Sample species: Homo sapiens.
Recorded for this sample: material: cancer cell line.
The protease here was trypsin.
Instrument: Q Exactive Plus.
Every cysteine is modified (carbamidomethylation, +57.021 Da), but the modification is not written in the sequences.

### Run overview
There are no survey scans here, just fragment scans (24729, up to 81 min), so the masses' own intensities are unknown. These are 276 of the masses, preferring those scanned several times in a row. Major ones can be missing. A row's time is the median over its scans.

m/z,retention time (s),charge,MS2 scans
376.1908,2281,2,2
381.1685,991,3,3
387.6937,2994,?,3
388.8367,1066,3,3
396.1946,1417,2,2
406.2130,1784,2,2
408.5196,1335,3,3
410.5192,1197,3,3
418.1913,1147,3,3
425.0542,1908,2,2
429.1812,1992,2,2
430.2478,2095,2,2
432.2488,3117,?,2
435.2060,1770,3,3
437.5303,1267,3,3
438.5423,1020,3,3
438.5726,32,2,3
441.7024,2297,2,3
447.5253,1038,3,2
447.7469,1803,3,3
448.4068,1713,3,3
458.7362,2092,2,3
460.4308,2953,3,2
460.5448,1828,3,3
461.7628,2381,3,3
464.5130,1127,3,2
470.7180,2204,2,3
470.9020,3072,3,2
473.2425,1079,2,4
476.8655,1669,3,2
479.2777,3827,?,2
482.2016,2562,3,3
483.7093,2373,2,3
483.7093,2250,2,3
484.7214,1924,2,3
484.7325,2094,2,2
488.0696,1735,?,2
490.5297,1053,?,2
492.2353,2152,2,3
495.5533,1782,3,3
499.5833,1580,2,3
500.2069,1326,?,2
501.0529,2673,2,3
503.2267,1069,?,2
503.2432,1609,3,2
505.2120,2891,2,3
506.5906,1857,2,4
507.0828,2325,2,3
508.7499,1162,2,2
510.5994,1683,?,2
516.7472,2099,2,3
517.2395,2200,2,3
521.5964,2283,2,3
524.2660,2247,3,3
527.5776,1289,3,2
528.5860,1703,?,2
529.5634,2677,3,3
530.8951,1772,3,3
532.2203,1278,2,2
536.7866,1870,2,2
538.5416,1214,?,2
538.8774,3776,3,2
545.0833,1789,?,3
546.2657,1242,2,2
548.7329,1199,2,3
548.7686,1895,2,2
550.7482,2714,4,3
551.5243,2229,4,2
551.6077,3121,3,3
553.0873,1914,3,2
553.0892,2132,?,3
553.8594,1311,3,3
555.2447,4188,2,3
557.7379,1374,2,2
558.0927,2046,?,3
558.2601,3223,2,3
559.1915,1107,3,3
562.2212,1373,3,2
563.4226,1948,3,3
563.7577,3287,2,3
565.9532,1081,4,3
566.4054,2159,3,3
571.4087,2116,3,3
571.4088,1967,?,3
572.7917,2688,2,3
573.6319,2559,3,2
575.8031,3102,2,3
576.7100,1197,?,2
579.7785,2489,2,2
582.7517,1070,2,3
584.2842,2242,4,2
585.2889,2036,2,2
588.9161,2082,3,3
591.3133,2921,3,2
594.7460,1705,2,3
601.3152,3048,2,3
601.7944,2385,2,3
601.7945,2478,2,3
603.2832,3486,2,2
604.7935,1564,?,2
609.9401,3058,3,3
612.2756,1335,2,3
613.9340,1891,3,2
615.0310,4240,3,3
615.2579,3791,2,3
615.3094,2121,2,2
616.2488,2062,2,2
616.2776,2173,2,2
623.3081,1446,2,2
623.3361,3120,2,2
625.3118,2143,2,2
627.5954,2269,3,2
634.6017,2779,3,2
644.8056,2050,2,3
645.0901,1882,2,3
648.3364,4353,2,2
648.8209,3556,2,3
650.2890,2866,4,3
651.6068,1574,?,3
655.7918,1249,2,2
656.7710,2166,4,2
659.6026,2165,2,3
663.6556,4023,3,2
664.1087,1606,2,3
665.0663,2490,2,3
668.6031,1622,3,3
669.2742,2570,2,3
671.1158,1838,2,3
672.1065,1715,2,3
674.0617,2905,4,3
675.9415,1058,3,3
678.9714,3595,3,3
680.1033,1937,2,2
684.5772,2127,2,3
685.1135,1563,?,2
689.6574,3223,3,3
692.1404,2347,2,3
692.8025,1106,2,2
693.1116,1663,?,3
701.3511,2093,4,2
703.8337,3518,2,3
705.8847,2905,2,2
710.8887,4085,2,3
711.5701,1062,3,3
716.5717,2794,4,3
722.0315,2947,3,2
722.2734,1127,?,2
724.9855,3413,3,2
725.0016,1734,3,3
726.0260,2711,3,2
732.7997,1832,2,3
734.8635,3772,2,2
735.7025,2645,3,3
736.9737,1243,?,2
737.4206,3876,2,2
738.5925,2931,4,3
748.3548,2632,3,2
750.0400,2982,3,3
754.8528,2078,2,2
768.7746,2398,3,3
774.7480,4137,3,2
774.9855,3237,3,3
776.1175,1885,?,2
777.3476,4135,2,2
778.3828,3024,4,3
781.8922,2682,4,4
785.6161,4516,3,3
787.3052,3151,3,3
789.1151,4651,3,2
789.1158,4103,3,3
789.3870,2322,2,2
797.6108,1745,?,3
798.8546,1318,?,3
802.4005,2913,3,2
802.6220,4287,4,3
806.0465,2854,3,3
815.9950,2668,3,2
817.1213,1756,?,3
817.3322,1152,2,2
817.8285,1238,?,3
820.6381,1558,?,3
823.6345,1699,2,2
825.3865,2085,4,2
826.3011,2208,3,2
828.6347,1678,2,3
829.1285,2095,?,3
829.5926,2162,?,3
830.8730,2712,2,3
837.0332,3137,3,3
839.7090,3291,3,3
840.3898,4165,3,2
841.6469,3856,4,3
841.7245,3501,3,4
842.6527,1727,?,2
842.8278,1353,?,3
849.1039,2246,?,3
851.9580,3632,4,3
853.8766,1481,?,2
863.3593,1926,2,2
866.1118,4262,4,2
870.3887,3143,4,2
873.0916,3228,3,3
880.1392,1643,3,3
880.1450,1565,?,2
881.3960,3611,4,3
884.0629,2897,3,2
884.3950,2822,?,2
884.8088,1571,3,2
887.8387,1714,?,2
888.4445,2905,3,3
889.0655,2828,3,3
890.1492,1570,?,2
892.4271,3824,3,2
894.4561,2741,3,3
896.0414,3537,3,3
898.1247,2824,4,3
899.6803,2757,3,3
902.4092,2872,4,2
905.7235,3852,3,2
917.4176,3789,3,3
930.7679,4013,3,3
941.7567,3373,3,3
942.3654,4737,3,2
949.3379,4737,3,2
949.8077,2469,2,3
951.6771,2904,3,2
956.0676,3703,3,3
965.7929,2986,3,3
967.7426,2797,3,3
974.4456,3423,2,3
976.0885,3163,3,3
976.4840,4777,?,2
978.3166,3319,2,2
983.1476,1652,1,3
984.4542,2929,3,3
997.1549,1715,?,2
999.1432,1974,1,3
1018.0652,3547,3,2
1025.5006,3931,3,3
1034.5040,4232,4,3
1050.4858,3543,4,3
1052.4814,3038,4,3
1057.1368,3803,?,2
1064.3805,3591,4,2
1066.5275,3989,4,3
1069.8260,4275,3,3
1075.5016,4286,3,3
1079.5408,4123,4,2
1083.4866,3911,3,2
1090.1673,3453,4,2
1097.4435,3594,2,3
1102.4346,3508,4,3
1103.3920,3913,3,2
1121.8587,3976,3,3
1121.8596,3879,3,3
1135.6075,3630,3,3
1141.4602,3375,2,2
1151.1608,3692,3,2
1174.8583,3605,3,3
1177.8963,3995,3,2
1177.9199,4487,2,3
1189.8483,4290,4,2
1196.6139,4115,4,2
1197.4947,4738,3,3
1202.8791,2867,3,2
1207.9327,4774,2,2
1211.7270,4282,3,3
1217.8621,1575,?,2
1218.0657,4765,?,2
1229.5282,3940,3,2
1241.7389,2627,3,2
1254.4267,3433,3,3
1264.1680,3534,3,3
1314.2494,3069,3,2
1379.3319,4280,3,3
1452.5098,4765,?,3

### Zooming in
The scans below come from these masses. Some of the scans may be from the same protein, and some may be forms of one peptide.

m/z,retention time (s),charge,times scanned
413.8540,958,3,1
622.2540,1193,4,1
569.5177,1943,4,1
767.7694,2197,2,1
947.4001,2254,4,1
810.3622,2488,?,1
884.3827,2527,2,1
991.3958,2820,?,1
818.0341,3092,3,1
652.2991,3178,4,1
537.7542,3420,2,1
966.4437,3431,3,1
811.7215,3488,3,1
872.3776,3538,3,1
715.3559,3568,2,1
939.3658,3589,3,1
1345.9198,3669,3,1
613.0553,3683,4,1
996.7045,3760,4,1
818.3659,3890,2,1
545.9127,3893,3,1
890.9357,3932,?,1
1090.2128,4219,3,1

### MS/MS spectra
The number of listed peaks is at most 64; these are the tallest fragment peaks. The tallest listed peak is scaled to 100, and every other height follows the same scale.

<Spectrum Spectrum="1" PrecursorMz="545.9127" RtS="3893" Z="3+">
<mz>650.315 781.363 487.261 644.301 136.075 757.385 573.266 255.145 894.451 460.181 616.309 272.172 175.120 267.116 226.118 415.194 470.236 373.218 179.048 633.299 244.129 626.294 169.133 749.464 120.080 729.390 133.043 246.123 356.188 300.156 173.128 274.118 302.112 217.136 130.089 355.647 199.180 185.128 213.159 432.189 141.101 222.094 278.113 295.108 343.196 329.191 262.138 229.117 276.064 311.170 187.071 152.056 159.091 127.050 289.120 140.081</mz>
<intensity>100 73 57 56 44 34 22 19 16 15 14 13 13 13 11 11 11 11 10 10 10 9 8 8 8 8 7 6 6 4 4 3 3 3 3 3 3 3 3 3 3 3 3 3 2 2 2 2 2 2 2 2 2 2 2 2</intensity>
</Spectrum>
Assigned peaks:
120.08: F immonium
127.05: b2-H3PO4
136.08: Y immonium
175.12: y1
185.13: int LA
187.07: int GE
255.15: y2-NH3
267.12: int MY-CO
272.17: y2
274.12: b3-H3PO4
278.11: int YN
295.11: int MY
300.16: int GEL
356.19: y3-NH3
373.22: y3
460.18: b5-H3PO4
470.24: y4-NH3
487.26: y4
573.27: b6-H3PO4
633.30: y5-NH3
644.30: b7-H3PO4
650.32: y5
757.39: b8-H3PO4
781.36: y6
894.45: y7
Best match: GS[Phospho]FGELALMYNTPR (prob. 99%)
Protein: cAMP-dependent protein kinase type II-beta regulatory subunit (PRKAR2B, P31323) (or a close relative)

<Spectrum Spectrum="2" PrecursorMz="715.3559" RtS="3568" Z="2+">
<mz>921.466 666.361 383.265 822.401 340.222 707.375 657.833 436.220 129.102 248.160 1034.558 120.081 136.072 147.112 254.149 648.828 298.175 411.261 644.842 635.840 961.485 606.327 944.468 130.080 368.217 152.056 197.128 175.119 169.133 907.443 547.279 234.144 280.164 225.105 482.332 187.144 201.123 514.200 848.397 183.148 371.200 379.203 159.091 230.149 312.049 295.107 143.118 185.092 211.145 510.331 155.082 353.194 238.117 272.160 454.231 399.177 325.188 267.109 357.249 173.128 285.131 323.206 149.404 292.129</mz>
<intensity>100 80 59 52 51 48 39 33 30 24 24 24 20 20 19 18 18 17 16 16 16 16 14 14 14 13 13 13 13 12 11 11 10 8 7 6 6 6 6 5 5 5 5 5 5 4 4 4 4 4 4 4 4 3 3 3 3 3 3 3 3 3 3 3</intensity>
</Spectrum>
Assigned peaks:
129.10: y1-H2O
147.11: y1
197.13: b2-H3PO4
230.15: y2-H2O
248.16: y2
254.15: int TGI-H2O
267.11: a2
272.16: int TGI
295.11: b2
298.18: b3-H3PO4
379.20: y3
411.26: b4-H3PO4
436.22: y4
510.33: b5-H3PO4
606.33: y6
666.36: parent-H3PO4 2+
707.38: y7
822.40: y8
921.47: y9
1034.56: y10
Best match: T[Phospho]LTIVDTGIGMTK (prob. 50%) or T[Phospho]LTLVDTGIGMTK (prob. 50%)
The I/L forms fit the peaks equally well.
Protein: Heat shock protein HSP 90-beta (HSP90AB1, P08238) (or a close relative)

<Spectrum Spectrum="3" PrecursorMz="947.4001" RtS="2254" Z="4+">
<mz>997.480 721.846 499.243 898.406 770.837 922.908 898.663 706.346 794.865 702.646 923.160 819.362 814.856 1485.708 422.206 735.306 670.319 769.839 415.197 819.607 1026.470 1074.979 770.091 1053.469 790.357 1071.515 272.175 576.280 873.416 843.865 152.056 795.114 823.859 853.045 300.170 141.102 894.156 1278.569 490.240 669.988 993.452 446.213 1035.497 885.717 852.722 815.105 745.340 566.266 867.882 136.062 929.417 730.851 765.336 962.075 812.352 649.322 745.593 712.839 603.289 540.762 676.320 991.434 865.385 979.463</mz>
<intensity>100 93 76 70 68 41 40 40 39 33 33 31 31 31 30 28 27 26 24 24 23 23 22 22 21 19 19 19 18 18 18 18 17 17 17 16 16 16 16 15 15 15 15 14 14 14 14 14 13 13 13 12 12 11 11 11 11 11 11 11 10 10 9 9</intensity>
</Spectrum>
Assigned peaks:
272.18: a2
300.17: b2
415.20: b3
422.21: y9 2+
490.24: y11-H2O 2+
499.24: y11 2+
540.76: y12-H3PO4 2+
576.28: y13-H3PO4 2+
649.32: y7
706.35: y8
721.85: y16-H3PO4 2+
735.31: y22 3+
770.84: y16 2+
812.35: y17-H3PO4 2+
922.91: parent-H3PO4 4+
923.16: parent-H3PO4 4+ isotope
979.46: y11-H2O
997.48: y11
1035.50: b9
1053.47: y22-H3PO4 2+
1074.98: b21-H3PO4 2+
1485.71: b15-H3PO4
Best match: IWDPTPSHTPAGAAT[Phospho]PGRGDT[Phospho]PGHAT[Phospho]PGHGGATSSAR (prob. 45%) or IWDPTPSHT[Phospho]PAGAATPGRGDT[Phospho]PGHAT[Phospho]PGHGGATSSAR (prob. 20%) or IWDPT[Phospho]PSHTPAGAATPGRGDT[Phospho]PGHAT[Phospho]PGHGGATSSAR (prob. 15%) or IWDPTPS[Phospho]HTPAGAATPGRGDT[Phospho]PGHAT[Phospho]PGHGGATSSAR (prob. 10%)
The site of the modification is ambiguous.
Protein: Splicing factor 3B subunit 1 (SF3B1, O75533)

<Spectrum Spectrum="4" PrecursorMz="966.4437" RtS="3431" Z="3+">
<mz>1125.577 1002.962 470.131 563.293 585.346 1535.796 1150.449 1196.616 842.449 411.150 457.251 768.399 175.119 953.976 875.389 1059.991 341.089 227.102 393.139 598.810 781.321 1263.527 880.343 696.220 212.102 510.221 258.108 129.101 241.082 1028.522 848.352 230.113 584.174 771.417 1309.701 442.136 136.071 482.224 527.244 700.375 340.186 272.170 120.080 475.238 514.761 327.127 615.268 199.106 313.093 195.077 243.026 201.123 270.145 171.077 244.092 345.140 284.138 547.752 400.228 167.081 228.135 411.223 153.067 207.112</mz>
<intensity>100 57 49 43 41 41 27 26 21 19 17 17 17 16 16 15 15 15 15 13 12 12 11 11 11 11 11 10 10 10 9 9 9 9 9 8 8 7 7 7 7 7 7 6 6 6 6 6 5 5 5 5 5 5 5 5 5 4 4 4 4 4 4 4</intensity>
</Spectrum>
Assigned peaks:
120.08: F immonium
175.12: y1
199.11: int EP-CO
201.12: int TV
212.10: int NP
227.10: int EP
230.11: a2
241.08: b2-NH3
258.11: b2
284.14: int PW
313.09: int PY[Phospho]-CO
327.13: b3-H2O
340.19: int PEL
341.09: int PY[Phospho]
345.14: b3
400.23: y3
411.22: int PELA
457.25: y4
470.13: int PY[Phospho]E
527.24: b5-H2O
563.29: y10 2+
584.17: int NPY[Phospho]E
585.35: y5
598.81: y11 2+
700.38: y6
768.40: y14 2+
842.45: y8
875.39: b8-H2O
1002.96: y17 2+
1028.52: y9
1059.99: y18 2+
1125.58: y10
1196.62: y11
1309.70: y12
1535.80: y14
Best match: QESTVSFNPY[Phospho]EPELAPWAADKGPQR (prob. 99%)
Protein: Tyrosine-protein kinase SYK (SYK, P43405)

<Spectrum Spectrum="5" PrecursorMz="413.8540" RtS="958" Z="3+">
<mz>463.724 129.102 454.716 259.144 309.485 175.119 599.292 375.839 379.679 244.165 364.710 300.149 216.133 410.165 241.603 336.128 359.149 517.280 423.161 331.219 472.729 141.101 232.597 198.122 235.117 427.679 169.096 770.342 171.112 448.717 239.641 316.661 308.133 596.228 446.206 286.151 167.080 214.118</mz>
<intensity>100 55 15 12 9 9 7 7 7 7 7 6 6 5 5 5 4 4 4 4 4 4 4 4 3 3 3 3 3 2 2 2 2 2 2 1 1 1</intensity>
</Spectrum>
Assigned peaks:
141.10: int PA-CO
169.10: int PA
175.12: y1
198.12: b2-H2O
216.13: b2
259.14: y4 2+
286.15: int ER
316.66: y5 2+
331.22: y2
379.68: y7-H3PO4 2+
463.72: y9-H3PO4 2+
517.28: y4
Best match: SKPAGS[Phospho]DGERR (prob. 99%)
Protein: Heterogeneous nuclear ribonucleoprotein U-like protein 2 (HNRNPUL2, Q1KMD3)

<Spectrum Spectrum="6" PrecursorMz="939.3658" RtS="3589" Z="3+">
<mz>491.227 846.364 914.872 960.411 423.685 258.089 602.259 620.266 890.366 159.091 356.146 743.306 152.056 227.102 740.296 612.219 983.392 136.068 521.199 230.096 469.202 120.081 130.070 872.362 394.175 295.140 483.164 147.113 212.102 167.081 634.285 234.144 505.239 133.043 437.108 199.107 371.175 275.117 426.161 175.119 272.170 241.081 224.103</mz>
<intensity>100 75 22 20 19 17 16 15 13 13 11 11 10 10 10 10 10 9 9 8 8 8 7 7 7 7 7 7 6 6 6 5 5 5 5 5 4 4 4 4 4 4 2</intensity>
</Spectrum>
Assigned peaks:
120.08: F immonium
133.04: C(cam) immonium
147.11: y1
159.09: W immonium
199.11: int PE-CO
212.10: int NP
227.10: int PE
230.10: int PC-CO
234.14: y2
241.08: b2-H2O
258.09: int PC
356.15: int PEE
371.18: int PCL
394.18: y3
423.69: y7 2+
469.20: int QENP
491.23: y4
602.26: y5-H2O
620.27: y5
743.31: b7
846.36: y7
872.36: b8-H2O
890.37: b8
914.87: y16-H3PO4 2+
960.41: y8
Best match: EEGGPCLFPGSDS[Phospho]WQENPEEPCSK (prob. 65%) or EEGGPCLFPGS[Phospho]DSWQENPEEPCSK (prob. 25%)
The site of the modification is ambiguous.
Protein: E3 ubiquitin-protein ligase RNF213 (RNF213, Q63HN8)

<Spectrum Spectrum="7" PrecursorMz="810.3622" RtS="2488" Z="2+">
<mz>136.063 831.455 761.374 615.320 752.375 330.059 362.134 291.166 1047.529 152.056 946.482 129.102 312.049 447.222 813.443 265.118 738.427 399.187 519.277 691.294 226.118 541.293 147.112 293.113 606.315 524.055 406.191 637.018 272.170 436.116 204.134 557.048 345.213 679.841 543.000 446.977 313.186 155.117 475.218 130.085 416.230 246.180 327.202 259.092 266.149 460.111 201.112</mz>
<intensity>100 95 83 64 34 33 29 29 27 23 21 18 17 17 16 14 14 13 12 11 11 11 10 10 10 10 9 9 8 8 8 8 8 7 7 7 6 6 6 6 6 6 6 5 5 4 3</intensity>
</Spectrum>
Assigned peaks:
129.10: y1-H2O
130.09: y1-NH3
147.11: y1
204.13: y2
265.12: a2
291.17: y3
293.11: b2
313.19: int PSK
362.13: b3-H3PO4
406.19: y4
416.23: y8 2+
460.11: b3
475.22: b4-H3PO4
519.28: y5
615.32: y12-H3PO4 2+
679.84: y13-H3PO4 2+
691.29: b6-H3PO4
761.37: parent-H3PO4 2+
813.44: y8-H2O
831.46: y8
946.48: y9
1047.53: y10
Best match: YES[Phospho]LTDPSKLDSGK (prob. 99%)
Protein: Heat shock protein HSP 90-beta (HSP90AB1, P08238) (or a close relative)

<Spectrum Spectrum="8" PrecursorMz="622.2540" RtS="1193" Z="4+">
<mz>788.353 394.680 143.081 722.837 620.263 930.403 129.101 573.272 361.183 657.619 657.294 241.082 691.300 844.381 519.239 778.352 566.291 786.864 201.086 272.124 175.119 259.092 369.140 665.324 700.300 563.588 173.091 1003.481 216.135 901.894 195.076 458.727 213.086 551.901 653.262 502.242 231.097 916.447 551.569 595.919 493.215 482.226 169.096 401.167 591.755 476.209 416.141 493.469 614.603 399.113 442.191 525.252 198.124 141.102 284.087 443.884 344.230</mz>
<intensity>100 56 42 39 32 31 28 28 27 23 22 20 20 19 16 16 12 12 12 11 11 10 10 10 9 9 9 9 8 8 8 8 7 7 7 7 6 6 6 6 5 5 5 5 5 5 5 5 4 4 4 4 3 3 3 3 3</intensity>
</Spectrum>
Assigned peaks:
141.10: int PA-CO
143.08: b2
169.10: int PA
173.09: int AE-CO
175.12: y1
198.12: int KS-H2O
201.09: int AE
216.14: int KS
231.10: int EE-CO
241.08: int EE-H2O
259.09: int EE
272.12: b3
344.23: int KSK
361.18: y3
394.68: y8 2+
401.17: b4
416.14: int QGDD
458.73: y9 2+
476.21: y4
502.24: y10 2+
566.29: y11 2+
595.92: y16 3+
620.26: y6
653.26: y18 3+
665.32: y13-H3PO4 2+
691.30: y7
722.84: y14-H3PO4 2+
786.86: y15-H3PO4 2+
788.35: y8
844.38: y16-H3PO4 2+
901.89: y17-H3PO4 2+
916.45: y9
930.40: y18-H3PO4 2+
1003.48: y10
Best match: AAEEQGDDQDS[Phospho]EKSKPAGSDGER (prob. 99%)
Protein: Heterogeneous nuclear ribonucleoprotein U-like protein 2 (HNRNPUL2, Q1KMD3)

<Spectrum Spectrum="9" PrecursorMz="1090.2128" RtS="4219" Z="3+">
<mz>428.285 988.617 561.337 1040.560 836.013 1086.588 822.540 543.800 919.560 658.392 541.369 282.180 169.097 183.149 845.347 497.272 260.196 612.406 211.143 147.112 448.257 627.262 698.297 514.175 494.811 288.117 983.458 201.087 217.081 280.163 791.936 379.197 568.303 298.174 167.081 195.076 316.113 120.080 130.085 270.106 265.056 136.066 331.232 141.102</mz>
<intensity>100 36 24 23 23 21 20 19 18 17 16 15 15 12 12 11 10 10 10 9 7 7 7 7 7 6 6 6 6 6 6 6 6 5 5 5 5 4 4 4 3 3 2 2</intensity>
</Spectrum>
Assigned peaks:
130.09: y1-NH3
141.10: int AP-CO
147.11: y1
169.10: int AP
183.15: int PL-CO
201.09: int EA
211.14: int PL
217.08: b2
260.20: y2
265.06: int PS[Phospho]
270.11: b3-H2O
280.16: int PLS-H2O
282.18: int APL
288.12: b3
298.17: int PLS
316.11: int AED
331.23: y3
428.29: y4
494.81: y10-H3PO4 2+
497.27: int PLSQA
514.18: b5-H2O
541.37: y5
543.80: y10 2+
612.41: y6
627.26: b6-H2O
698.30: b7-H2O
791.94: y15 2+
822.54: y8
845.35: b8
988.62: y10-H3PO4
1086.59: y10
Best match: SEAEDLAEPLSSTEGVAPLSQAPS[Phospho]PLAIPAIK (prob. 90%)
Protein: Nuclear factor related to kappa-B-binding protein (NFRKB, Q6P4R8)

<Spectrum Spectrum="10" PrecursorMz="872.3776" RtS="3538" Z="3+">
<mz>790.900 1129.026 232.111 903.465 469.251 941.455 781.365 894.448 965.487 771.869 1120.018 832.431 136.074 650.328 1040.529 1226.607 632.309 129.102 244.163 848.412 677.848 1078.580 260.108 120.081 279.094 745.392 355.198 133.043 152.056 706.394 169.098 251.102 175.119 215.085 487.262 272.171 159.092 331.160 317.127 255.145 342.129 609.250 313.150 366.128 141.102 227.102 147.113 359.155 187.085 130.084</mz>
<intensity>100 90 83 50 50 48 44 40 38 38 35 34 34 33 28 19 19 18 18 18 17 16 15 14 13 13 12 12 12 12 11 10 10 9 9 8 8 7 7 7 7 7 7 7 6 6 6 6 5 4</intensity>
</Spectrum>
Assigned peaks:
120.08: F immonium
133.04: a1
136.07: Y immonium
175.12: y1
232.11: a2
255.15: y2-NH3
260.11: b2
272.17: y2
313.15: int NTP
317.13: b3
469.25: y4-H2O
487.26: y4
632.31: y5-H2O
650.33: y5
781.37: y6
894.45: y7
965.49: y8
1078.58: y9
1129.03: y20-H3PO4 2+
Best match: CVGNYDNRGS[Phospho]FGELALMYNTPR picked at isotope +1 (prob. 85%)
Protein: cAMP-dependent protein kinase type II-beta regulatory subunit (PRKAR2B, P31323)

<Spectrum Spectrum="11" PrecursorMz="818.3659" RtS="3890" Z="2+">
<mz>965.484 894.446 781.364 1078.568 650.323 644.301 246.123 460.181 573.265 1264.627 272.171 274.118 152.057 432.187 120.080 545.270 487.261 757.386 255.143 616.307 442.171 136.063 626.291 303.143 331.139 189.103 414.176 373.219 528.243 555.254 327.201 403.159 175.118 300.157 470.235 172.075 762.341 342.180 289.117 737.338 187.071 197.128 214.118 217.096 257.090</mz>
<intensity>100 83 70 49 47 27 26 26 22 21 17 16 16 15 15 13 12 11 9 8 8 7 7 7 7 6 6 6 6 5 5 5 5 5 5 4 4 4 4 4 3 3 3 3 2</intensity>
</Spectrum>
Same neutral mass as scan 1, at another charge and at about the same time. Shared peaks include that scan's y1, y2, y3, y4, y5, y6 and y7.
Assigned peaks:
120.08: F immonium
175.12: y1
187.07: int GE
255.14: y2-NH3
272.17: y2
274.12: b3-H3PO4
300.16: int GEL
331.14: b4-H3PO4
373.22: y3
460.18: b5-H3PO4
470.24: y4-NH3
487.26: y4
573.27: b6-H3PO4
644.30: b7-H3PO4
650.32: y5
757.39: b8-H3PO4
781.36: y6
894.45: y7
965.48: y8
1078.57: y9
1264.63: y11
Best match: GS[Phospho]FGELALMYNTPR (prob. 99%)
Protein: cAMP-dependent protein kinase type II-beta regulatory subunit (PRKAR2B, P31323) (or a close relative)

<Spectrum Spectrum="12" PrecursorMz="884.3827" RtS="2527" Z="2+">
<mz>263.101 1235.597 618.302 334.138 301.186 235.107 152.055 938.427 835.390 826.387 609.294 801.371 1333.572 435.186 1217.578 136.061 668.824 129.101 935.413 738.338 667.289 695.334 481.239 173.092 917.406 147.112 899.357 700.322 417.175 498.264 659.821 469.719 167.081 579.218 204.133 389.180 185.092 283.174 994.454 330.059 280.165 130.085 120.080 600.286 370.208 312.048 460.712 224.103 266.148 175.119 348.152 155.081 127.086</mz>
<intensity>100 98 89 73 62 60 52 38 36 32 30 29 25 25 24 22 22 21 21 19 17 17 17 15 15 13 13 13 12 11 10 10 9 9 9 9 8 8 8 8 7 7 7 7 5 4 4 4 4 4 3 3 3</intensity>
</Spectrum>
Assigned peaks:
120.08: F immonium
127.09: int PG-CO
129.10: y1-H2O
130.09: y1-NH3
147.11: y1
155.08: int PG
167.08: int PS-H2O
173.09: int AT
185.09: int PS
204.13: y2
235.11: a2
263.10: b2
283.17: y3-H2O
301.19: y3
334.14: b3
370.21: y4-H3PO4
417.18: b4-H2O
435.19: b4
469.72: y9-H3PO4 2+
498.26: y5-H3PO4
579.22: y5-NH3
618.30: y12-H3PO4 2+
667.29: y12 2+
668.82: y13-H3PO4 2+
700.32: y7-H3PO4
801.37: y8-H3PO4
835.39: parent-H3PO4 2+
938.43: y9-H3PO4
1235.60: y12-H3PO4
1333.57: y12
Best match: DFATPSLHTSDQS[Phospho]PGK (prob. 98%)
Protein: E3 ubiquitin-protein ligase RNF213 (RNF213, Q63HN8)

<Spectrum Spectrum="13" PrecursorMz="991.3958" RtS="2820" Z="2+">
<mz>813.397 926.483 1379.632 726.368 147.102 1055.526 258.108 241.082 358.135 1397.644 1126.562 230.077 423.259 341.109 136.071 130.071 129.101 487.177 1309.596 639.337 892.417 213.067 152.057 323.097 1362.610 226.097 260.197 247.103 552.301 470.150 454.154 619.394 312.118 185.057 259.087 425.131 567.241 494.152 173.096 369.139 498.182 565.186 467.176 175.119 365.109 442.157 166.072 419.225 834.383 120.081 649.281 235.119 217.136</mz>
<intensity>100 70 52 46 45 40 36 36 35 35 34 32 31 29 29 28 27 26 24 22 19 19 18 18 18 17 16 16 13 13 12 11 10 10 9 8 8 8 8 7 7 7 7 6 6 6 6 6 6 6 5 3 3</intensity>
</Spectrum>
Assigned peaks:
129.10: y1-H2O
230.08: b2
258.11: int QE
260.20: y2
341.11: b3-NH3
358.14: b3
423.26: y3
467.18: int SSEY
470.15: b4-NH3
487.18: b4
552.30: y4
639.34: y5
726.37: y6
813.40: y7
926.48: y8
1055.53: y9
1126.56: y10
1397.64: y13-H3PO4
Best match: DNQESS[Phospho]DAELSSSEYIK (prob. 75%) or DNQES[Phospho]SDAELSSSEYIK (prob. 25%)
The site of the modification is ambiguous.
Protein: Chromosome alignment-maintaining phosphoprotein 1 (CHAMP1, Q96JM3)

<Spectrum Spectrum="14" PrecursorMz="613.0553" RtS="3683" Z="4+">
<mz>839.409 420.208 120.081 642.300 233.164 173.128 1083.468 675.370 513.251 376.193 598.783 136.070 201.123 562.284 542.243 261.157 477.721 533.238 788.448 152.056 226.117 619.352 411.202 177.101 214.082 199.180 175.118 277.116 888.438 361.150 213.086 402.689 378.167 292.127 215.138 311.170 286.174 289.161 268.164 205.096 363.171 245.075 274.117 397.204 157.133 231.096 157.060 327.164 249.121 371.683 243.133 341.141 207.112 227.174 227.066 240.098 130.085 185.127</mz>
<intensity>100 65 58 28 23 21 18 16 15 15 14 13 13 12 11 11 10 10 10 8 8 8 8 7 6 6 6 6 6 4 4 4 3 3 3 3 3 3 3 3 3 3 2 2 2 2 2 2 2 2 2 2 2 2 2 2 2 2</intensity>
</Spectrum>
Assigned peaks:
120.08: F immonium
157.13: int AL-CO
173.13: int LS-CO
175.12: y1
177.10: int GF-CO
185.13: int AL
199.18: int LL-CO
201.12: int LS
205.10: int GF
213.09: int DP
215.14: int LE-CO
226.12: int PQ
227.07: int ED-H2O
227.17: int LL
231.10: int ET
233.16: a2
243.13: int LE
245.08: int ED
249.12: int FE-CO
261.16: b2
268.16: int TAL-H2O
274.12: int SGF-H2O
277.12: int FE
286.17: int TAL
289.16: y2
292.13: int SGF
327.16: int PQT
363.17: y6-NH3 2+
371.68: y6 2+
376.19: y3
378.17: int FET
411.20: y7-H2O 2+
420.21: y7 2+
477.72: y8 2+
513.25: y4
533.24: y9-H2O 2+
542.24: y9 2+
562.28: b5
598.78: y10 2+
642.30: y11 2+
675.37: b6
788.45: b7
839.41: y7
1083.47: y9
Best match: LFETALLSSGFSLEDPQTHSNR (prob. 99%)
Protein: Heat shock protein HSP 90-beta (HSP90AB1, P08238)

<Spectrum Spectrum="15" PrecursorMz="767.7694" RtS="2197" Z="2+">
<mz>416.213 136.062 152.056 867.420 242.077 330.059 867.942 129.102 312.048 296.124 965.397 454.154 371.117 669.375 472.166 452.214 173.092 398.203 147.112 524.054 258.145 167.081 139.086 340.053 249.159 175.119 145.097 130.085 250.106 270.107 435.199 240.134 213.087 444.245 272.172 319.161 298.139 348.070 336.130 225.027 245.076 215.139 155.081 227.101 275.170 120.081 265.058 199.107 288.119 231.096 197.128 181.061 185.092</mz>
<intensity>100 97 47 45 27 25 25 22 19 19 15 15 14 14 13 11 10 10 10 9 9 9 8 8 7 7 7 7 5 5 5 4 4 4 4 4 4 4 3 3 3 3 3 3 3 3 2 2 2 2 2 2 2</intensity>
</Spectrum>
Assigned peaks:
129.10: y1-H2O
130.09: y1-NH3
147.11: y1
225.03: b2
242.08: b3-H3PO4
270.11: int PGD
319.16: y3
340.05: b3
371.12: b4-H3PO4
398.20: y4-H2O
416.21: y4
472.17: b5-H3PO4
867.42: y9-H3PO4
965.40: y9
Best match: S[Phospho]GDETPGS[Phospho]EVPGDK (prob. 98%)
Protein: Heterogeneous nuclear ribonucleoprotein U-like protein 2 (HNRNPUL2, Q1KMD3)

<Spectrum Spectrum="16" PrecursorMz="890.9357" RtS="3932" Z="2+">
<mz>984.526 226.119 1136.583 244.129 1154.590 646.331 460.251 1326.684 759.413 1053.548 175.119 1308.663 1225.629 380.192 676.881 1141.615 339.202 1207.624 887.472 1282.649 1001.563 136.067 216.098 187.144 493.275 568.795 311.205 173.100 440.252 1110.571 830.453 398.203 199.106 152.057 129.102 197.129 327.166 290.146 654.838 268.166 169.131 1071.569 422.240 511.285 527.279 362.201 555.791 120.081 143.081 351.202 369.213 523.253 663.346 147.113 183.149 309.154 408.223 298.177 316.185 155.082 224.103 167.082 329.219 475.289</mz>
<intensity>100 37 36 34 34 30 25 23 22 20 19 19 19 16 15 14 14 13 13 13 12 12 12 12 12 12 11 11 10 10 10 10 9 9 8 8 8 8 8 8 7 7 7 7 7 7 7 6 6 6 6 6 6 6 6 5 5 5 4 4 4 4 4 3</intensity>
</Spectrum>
Assigned peaks:
143.08: b2
155.08: int PG
175.12: y1
226.12: b3-H2O
244.13: b3
290.15: y2
298.18: int TIT-H2O
316.19: int TIT
339.20: b4-H2O
440.25: b5-H2O
460.25: y4
511.29: b6-H2O
527.28: y10-H3PO4 2+
646.33: y5
759.41: y6
830.45: y7
887.47: y8
984.53: y9
1053.55: y10-H3PO4
1154.59: y11-H3PO4
1225.63: y12-H3PO4
1326.68: y13-H3PO4
Best match: AATITATS[Phospho]PGALWGLDR (prob. 95%)
Protein: cAMP-dependent protein kinase type II-beta regulatory subunit (PRKAR2B, P31323)

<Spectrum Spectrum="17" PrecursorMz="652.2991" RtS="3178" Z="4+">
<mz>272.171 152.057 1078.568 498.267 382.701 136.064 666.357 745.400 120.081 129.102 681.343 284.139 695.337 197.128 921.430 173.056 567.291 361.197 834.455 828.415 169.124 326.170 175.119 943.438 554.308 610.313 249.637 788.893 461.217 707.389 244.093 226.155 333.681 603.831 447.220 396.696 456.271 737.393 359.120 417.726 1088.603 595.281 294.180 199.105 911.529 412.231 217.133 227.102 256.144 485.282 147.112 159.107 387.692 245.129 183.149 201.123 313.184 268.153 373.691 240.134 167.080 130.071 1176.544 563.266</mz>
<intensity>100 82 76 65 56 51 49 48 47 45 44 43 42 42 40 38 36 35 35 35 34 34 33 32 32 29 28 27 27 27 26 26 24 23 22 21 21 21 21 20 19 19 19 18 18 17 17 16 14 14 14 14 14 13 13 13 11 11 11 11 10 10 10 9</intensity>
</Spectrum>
Assigned peaks:
120.08: F immonium
175.12: y1
217.13: int PF-CO
226.16: b2
227.10: int PE
240.13: b5-H2O 2+
245.13: int PF
249.64: y4 2+
256.14: int PW-CO
272.17: y2
284.14: int PW
313.18: b3
333.68: y6-H3PO4 2+
396.70: b8-H3PO4 2+
412.23: int PWK
417.73: y8-H3PO4 2+
461.22: b9-H3PO4 2+
498.27: y4
567.29: y5-H3PO4
603.83: y11-H3PO4 2+
666.36: y6-H3PO4
695.34: b7-H3PO4
737.39: y7-H3PO4
745.40: y13-H3PO4 2+
788.89: b14-H3PO4 2+
834.46: y8-H3PO4
921.43: b9-H3PO4
1078.57: y10-H3PO4
1176.54: y10
Best match: KPSPSES[Phospho]PEPWKPFPAVS[Phospho]PEPR (prob. 65%) or KPSPS[Phospho]ESPEPWKPFPAVS[Phospho]PEPR (prob. 25%) or KPS[Phospho]PSESPEPWKPFPAVS[Phospho]PEPR (prob. 10%)
The site of the modification is ambiguous.
Protein: Chromosome alignment-maintaining phosphoprotein 1 (CHAMP1, Q96JM3)

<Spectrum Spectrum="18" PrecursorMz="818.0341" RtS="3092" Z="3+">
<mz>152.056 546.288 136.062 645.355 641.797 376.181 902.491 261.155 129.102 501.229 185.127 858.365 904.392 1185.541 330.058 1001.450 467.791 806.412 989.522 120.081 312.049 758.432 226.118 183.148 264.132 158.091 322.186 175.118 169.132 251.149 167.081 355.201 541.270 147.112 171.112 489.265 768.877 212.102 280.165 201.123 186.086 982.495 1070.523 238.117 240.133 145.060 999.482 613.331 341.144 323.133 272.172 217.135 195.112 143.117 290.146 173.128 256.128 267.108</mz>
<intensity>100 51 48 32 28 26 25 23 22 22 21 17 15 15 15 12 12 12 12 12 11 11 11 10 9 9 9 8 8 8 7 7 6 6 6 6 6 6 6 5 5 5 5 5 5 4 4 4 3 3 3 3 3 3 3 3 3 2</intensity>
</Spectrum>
Assigned peaks:
129.10: y1-H2O
147.11: y1
185.13: b2
261.16: y2
376.18: y3
489.27: y4
546.29: y5
645.36: y6
758.43: y7
902.49: y9
989.52: y10
Best match: LAISGHLDSDDDS[Phospho]GSGSLVGIDNK (prob. 35%) or LAIS[Phospho]GHLDSDDDSGSGSLVGIDNK (prob. 25%) or LAISGHLDS[Phospho]DDDSGSGSLVGIDNK (prob. 25%)
The site of the modification is ambiguous.
Protein: TSC22 domain family protein 4 (TSC22D4, Q9Y3Q8)

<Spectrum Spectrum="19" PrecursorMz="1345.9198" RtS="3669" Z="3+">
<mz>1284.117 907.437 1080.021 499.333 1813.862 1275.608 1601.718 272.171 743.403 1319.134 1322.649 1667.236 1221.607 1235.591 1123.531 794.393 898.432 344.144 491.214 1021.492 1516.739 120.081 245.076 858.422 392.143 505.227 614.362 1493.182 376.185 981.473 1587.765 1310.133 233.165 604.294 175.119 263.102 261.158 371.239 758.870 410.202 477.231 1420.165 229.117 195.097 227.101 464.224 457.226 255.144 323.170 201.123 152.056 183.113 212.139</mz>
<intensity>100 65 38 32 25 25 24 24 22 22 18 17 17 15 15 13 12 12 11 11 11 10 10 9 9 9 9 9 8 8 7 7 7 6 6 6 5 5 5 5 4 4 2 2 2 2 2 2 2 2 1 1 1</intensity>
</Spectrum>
Assigned peaks:
120.08: F immonium
175.12: y1
183.11: int SL-H2O
201.12: int SL
227.10: int PE
229.12: int EV
233.17: a2
245.08: int DE
255.14: y2-NH3
261.16: b2
263.10: int FD
272.17: y2
323.17: int PPQ
344.14: int DEV
371.24: y3
376.19: b3
392.14: int FDE
410.20: int SPPQ
477.23: a4
491.21: int FDEV
499.33: y4
505.23: b4
604.29: b5
614.36: y5
743.40: y6
758.87: y13 2+
794.39: y14 2+
858.42: y7
898.43: y16-H2O 2+
907.44: y16 2+
1021.49: y8
1080.02: y19 2+
1221.61: y10
1275.61: y23-H3PO4 2+
1319.13: y24-H3PO4 2+
1322.65: y11
1420.17: y26-H3PO4 2+
1516.74: y13
1587.77: y14
1813.86: y16
Best match: IFDEVMGCFSDSPPQS[Phospho]PTFPEAGHTSLYDEDKVPR (prob. 65%) or IFDEVMGCFSDS[Phospho]PPQSPTFPEAGHTSLYDEDKVPR (prob. 35%)
The site of the modification is ambiguous.
Protein: Acetyl-CoA carboxylase 1 (ACACA, Q13085)

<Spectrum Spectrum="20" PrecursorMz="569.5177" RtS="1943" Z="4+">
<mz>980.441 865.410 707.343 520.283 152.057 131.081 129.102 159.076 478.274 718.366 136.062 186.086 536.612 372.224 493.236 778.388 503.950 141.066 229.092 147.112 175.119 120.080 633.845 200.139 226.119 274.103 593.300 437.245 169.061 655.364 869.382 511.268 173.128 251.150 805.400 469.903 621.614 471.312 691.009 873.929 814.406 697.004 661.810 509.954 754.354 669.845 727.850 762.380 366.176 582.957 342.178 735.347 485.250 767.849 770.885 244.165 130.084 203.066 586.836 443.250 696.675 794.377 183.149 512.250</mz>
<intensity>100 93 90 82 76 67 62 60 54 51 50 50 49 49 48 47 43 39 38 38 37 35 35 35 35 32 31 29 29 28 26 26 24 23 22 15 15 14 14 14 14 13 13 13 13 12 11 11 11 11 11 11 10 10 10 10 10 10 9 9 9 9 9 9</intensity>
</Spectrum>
Assigned peaks:
120.08: F immonium
129.10: y1-H2O
147.11: y1
169.06: b2-NH3
186.09: b2
372.22: y3
511.27: y9-H3PO4 2+
621.61: y16 3+
727.85: y12 2+
735.35: y19 3+
754.35: y6
767.85: y13-NH3 2+
770.89: y14-H3PO4 2+
814.41: y15-H3PO4 2+
869.38: y7
Best match: ANNIHSSPSFTHLDKSS[Phospho]PQK (prob. 80%) or ANNIHSSPSFTHLDKS[Phospho]SPQK (prob. 15%)
The site of the modification is ambiguous.
Protein: Microcephalin (MCPH1, Q8NEM0)

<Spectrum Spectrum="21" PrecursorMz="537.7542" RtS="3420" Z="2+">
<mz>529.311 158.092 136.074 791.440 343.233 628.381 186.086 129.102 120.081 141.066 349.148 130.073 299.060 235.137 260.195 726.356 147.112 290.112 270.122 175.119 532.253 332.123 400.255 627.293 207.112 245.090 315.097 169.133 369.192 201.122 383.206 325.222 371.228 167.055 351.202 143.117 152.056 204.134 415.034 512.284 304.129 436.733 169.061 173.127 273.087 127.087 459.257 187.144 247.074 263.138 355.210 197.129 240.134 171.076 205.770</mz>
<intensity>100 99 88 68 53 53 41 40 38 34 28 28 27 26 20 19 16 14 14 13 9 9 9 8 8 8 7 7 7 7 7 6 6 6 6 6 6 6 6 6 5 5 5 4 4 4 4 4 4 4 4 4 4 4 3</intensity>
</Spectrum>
Assigned peaks:
129.10: y1-H2O
136.07: Y immonium
147.11: y1
158.09: a2
169.06: b2-NH3
186.09: b2
260.20: y2
263.14: int YV
332.12: b3-NH3
343.23: y3-H3PO4
349.15: b3
529.31: y4-H3PO4
627.29: y4
628.38: y5-H3PO4
726.36: y5
791.44: y6-H3PO4
Best match: NAYVWT[Phospho]LK (prob. 99%)
Protein: Actin-related protein 2/3 complex subunit 1B (ARPC1B, O15143)

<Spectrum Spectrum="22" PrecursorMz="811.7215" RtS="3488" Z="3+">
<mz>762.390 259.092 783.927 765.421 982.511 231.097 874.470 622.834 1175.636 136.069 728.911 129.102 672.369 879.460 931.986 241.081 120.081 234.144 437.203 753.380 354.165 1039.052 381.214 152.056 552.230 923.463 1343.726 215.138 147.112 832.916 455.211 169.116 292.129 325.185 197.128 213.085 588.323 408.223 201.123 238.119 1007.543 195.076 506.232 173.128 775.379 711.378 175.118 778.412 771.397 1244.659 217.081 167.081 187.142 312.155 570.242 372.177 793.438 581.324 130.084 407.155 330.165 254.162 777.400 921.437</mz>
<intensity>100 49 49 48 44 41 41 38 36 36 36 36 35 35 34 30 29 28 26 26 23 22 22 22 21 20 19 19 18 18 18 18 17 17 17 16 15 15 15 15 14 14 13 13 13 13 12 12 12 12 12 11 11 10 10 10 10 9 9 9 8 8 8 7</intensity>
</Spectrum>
Assigned peaks:
120.08: F immonium
129.10: y1-H2O
147.11: y1
173.13: int SL-CO
187.14: int LT-CO
197.13: int LT-H2O
201.12: int SL
215.14: int LT
217.08: int TD
231.10: a2
234.14: y2
241.08: b2-H2O
259.09: b2
292.13: int YQ
312.16: int LTD-H2O
330.17: int LTD
354.17: b3-H2O
372.18: b3
381.21: y3
407.16: int DYQ
455.21: b4-H2O
570.24: b5-H2O
581.32: y5
588.32: y11 2+
622.83: y12-H3PO4 2+
672.37: y13-H3PO4 2+
728.91: y14-H3PO4 2+
765.42: y7
832.92: y15-H2O 2+
874.47: y16-H3PO4 2+
879.46: y8
921.44: b17-H3PO4 2+
923.46: y16 2+
931.99: y17-H3PO4 2+
982.51: y18-H3PO4 2+
1007.54: y9
1039.05: y19-H3PO4 2+
1175.64: y11
1244.66: y12-H3PO4
1343.73: y13-H3PO4
Best match: EELTDYQLVS[Phospho]PAKNPSSLFSK (prob. 99%)
Protein: ATP-dependent RNA helicase DDX24 (DDX24, Q9GZR7)

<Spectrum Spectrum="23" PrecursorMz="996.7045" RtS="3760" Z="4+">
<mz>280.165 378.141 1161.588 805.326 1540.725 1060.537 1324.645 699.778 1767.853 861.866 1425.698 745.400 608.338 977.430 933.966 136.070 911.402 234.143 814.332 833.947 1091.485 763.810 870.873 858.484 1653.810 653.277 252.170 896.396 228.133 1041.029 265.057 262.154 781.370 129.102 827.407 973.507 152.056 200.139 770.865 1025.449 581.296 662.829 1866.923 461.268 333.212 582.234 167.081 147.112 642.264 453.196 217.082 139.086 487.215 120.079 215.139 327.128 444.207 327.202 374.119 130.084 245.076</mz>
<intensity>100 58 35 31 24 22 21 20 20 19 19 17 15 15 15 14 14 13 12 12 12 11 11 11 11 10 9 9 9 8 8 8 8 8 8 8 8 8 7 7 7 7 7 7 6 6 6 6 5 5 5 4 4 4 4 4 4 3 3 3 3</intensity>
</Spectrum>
Assigned peaks:
120.08: F immonium
129.10: y1-H2O
130.08: y1-NH3
147.11: y1
167.08: b2-H3PO4
200.14: int AK
215.14: int TL
217.08: int DT
228.13: int NL
234.14: y2
245.08: int DE
265.06: b2
280.17: b3-H3PO4
327.20: int LVN
333.21: y3
374.12: int DEE
378.14: b3
444.21: int EAKD
453.20: int PPEE
461.27: y4
581.30: y10 2+
608.34: y5
653.28: int PPEEEA
662.83: y11 2+
745.40: y6
770.87: y13 2+
827.41: y14 2+
858.48: y7
933.97: y16 2+
973.51: y8
1041.03: y18 2+
1060.54: y9
1161.59: y10
1324.65: y11
1425.70: y12
1540.73: y13
1653.81: y14
1767.85: y15
1866.92: y16
Best match: S[Phospho]PLPPEEEAKDEEEDQTLVNLDTYTSDLHFQVSK (prob. 99%)
Protein: Heterogeneous nuclear ribonucleoprotein U-like protein 2 (HNRNPUL2, Q1KMD3)

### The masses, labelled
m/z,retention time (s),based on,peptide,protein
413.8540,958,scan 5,SKPAGS[Phospho]DGERR,HNRNPUL2
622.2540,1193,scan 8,AAEEQGDDQDS[Phospho]EKSKPAGSDGER,HNRNPUL2
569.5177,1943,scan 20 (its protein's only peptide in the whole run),ANNIHSSPSFTHLDKSS[Phospho]PQK (site uncertain),MCPH1 (rests on one peptide)
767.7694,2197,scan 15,S[Phospho]GDETPGS[Phospho]EVPGDK,HNRNPUL2
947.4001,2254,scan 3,IWDPTPSHTPAGAAT[Phospho]PGRGDT[Phospho]PGHAT[Phospho]PGHGGATSSAR (site uncertain),SF3B1
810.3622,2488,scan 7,YES[Phospho]LTDPSKLDSGK,HSP90AB1 (or a close relative)
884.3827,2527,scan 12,DFATPSLHTSDQS[Phospho]PGK,RNF213
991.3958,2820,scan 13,DNQESS[Phospho]DAELSSSEYIK (site uncertain),CHAMP1
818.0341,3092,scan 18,LAISGHLDSDDDS[Phospho]GSGSLVGIDNK (site uncertain),TSC22D4
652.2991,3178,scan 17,KPSPSES[Phospho]PEPWKPFPAVS[Phospho]PEPR (site uncertain),CHAMP1
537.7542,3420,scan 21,NAYVWT[Phospho]LK,ARPC1B
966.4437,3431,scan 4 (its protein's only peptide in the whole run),QESTVSFNPY[Phospho]EPELAPWAADKGPQR,SYK (rests on one peptide)
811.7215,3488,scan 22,EELTDYQLVS[Phospho]PAKNPSSLFSK,DDX24
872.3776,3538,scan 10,CVGNYDNRGS[Phospho]FGELALMYNTPR picked at isotope +1,PRKAR2B
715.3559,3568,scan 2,T[Phospho]LTIVDTGIGMTK (I or L uncertain),HSP90AB1 (or a close relative)
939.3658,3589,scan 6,EEGGPCLFPGSDS[Phospho]WQENPEEPCSK (site uncertain),RNF213
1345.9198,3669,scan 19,IFDEVMGCFSDSPPQS[Phospho]PTFPEAGHTSLYDEDKVPR (site uncertain),ACACA
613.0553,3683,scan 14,LFETALLSSGFSLEDPQTHSNR,HSP90AB1
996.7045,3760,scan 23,S[Phospho]PLPPEEEAKDEEEDQTLVNLDTYTSDLHFQVSK,HNRNPUL2
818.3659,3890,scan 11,GS[Phospho]FGELALMYNTPR,PRKAR2B (or a close relative)
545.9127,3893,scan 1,GS[Phospho]FGELALMYNTPR,PRKAR2B (or a close relative)
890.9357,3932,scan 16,AATITATS[Phospho]PGALWGLDR,PRKAR2B
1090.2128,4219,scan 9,SEAEDLAEPLSSTEGVAPLSQAPS[Phospho]PLAIPAIK,NFRKB

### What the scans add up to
- Scans 1, 10, 11 and 16: 3 peptides of cAMP-dependent protein kinase type II-beta regulatory subunit (PRKAR2B, P31323). These scans cover residues 211-249 of its 418 residues. 1 of the peptides could also come from a close relative.
- Scans 2, 7 and 14: 3 peptides of Heat shock protein HSP 90-beta (HSP90AB1, P08238). These scans cover residues 56-69, 83-95 and 658-679 of its 724 residues. 2 of the peptides could also come from a close relative.
- Scans 5, 8, 15 and 23: 4 peptides of Heterogeneous nuclear ribonucleoprotein U-like protein 2 (HNRNPUL2, Q1KMD3). These scans cover residues 161-198 and 228-261 of its 747 residues.
- Scans 6 and 12: 2 peptides of E3 ubiquitin-protein ligase RNF213 (RNF213, Q63HN8). These scans cover residues 57-80 and 2261-2276 of its 5207 residues.
- Scans 13 and 17: 2 peptides of Chromosome alignment-maintaining phosphoprotein 1 (CHAMP1, Q96JM3). These scans cover residues 280-301 and 622-638 of its 812 residues.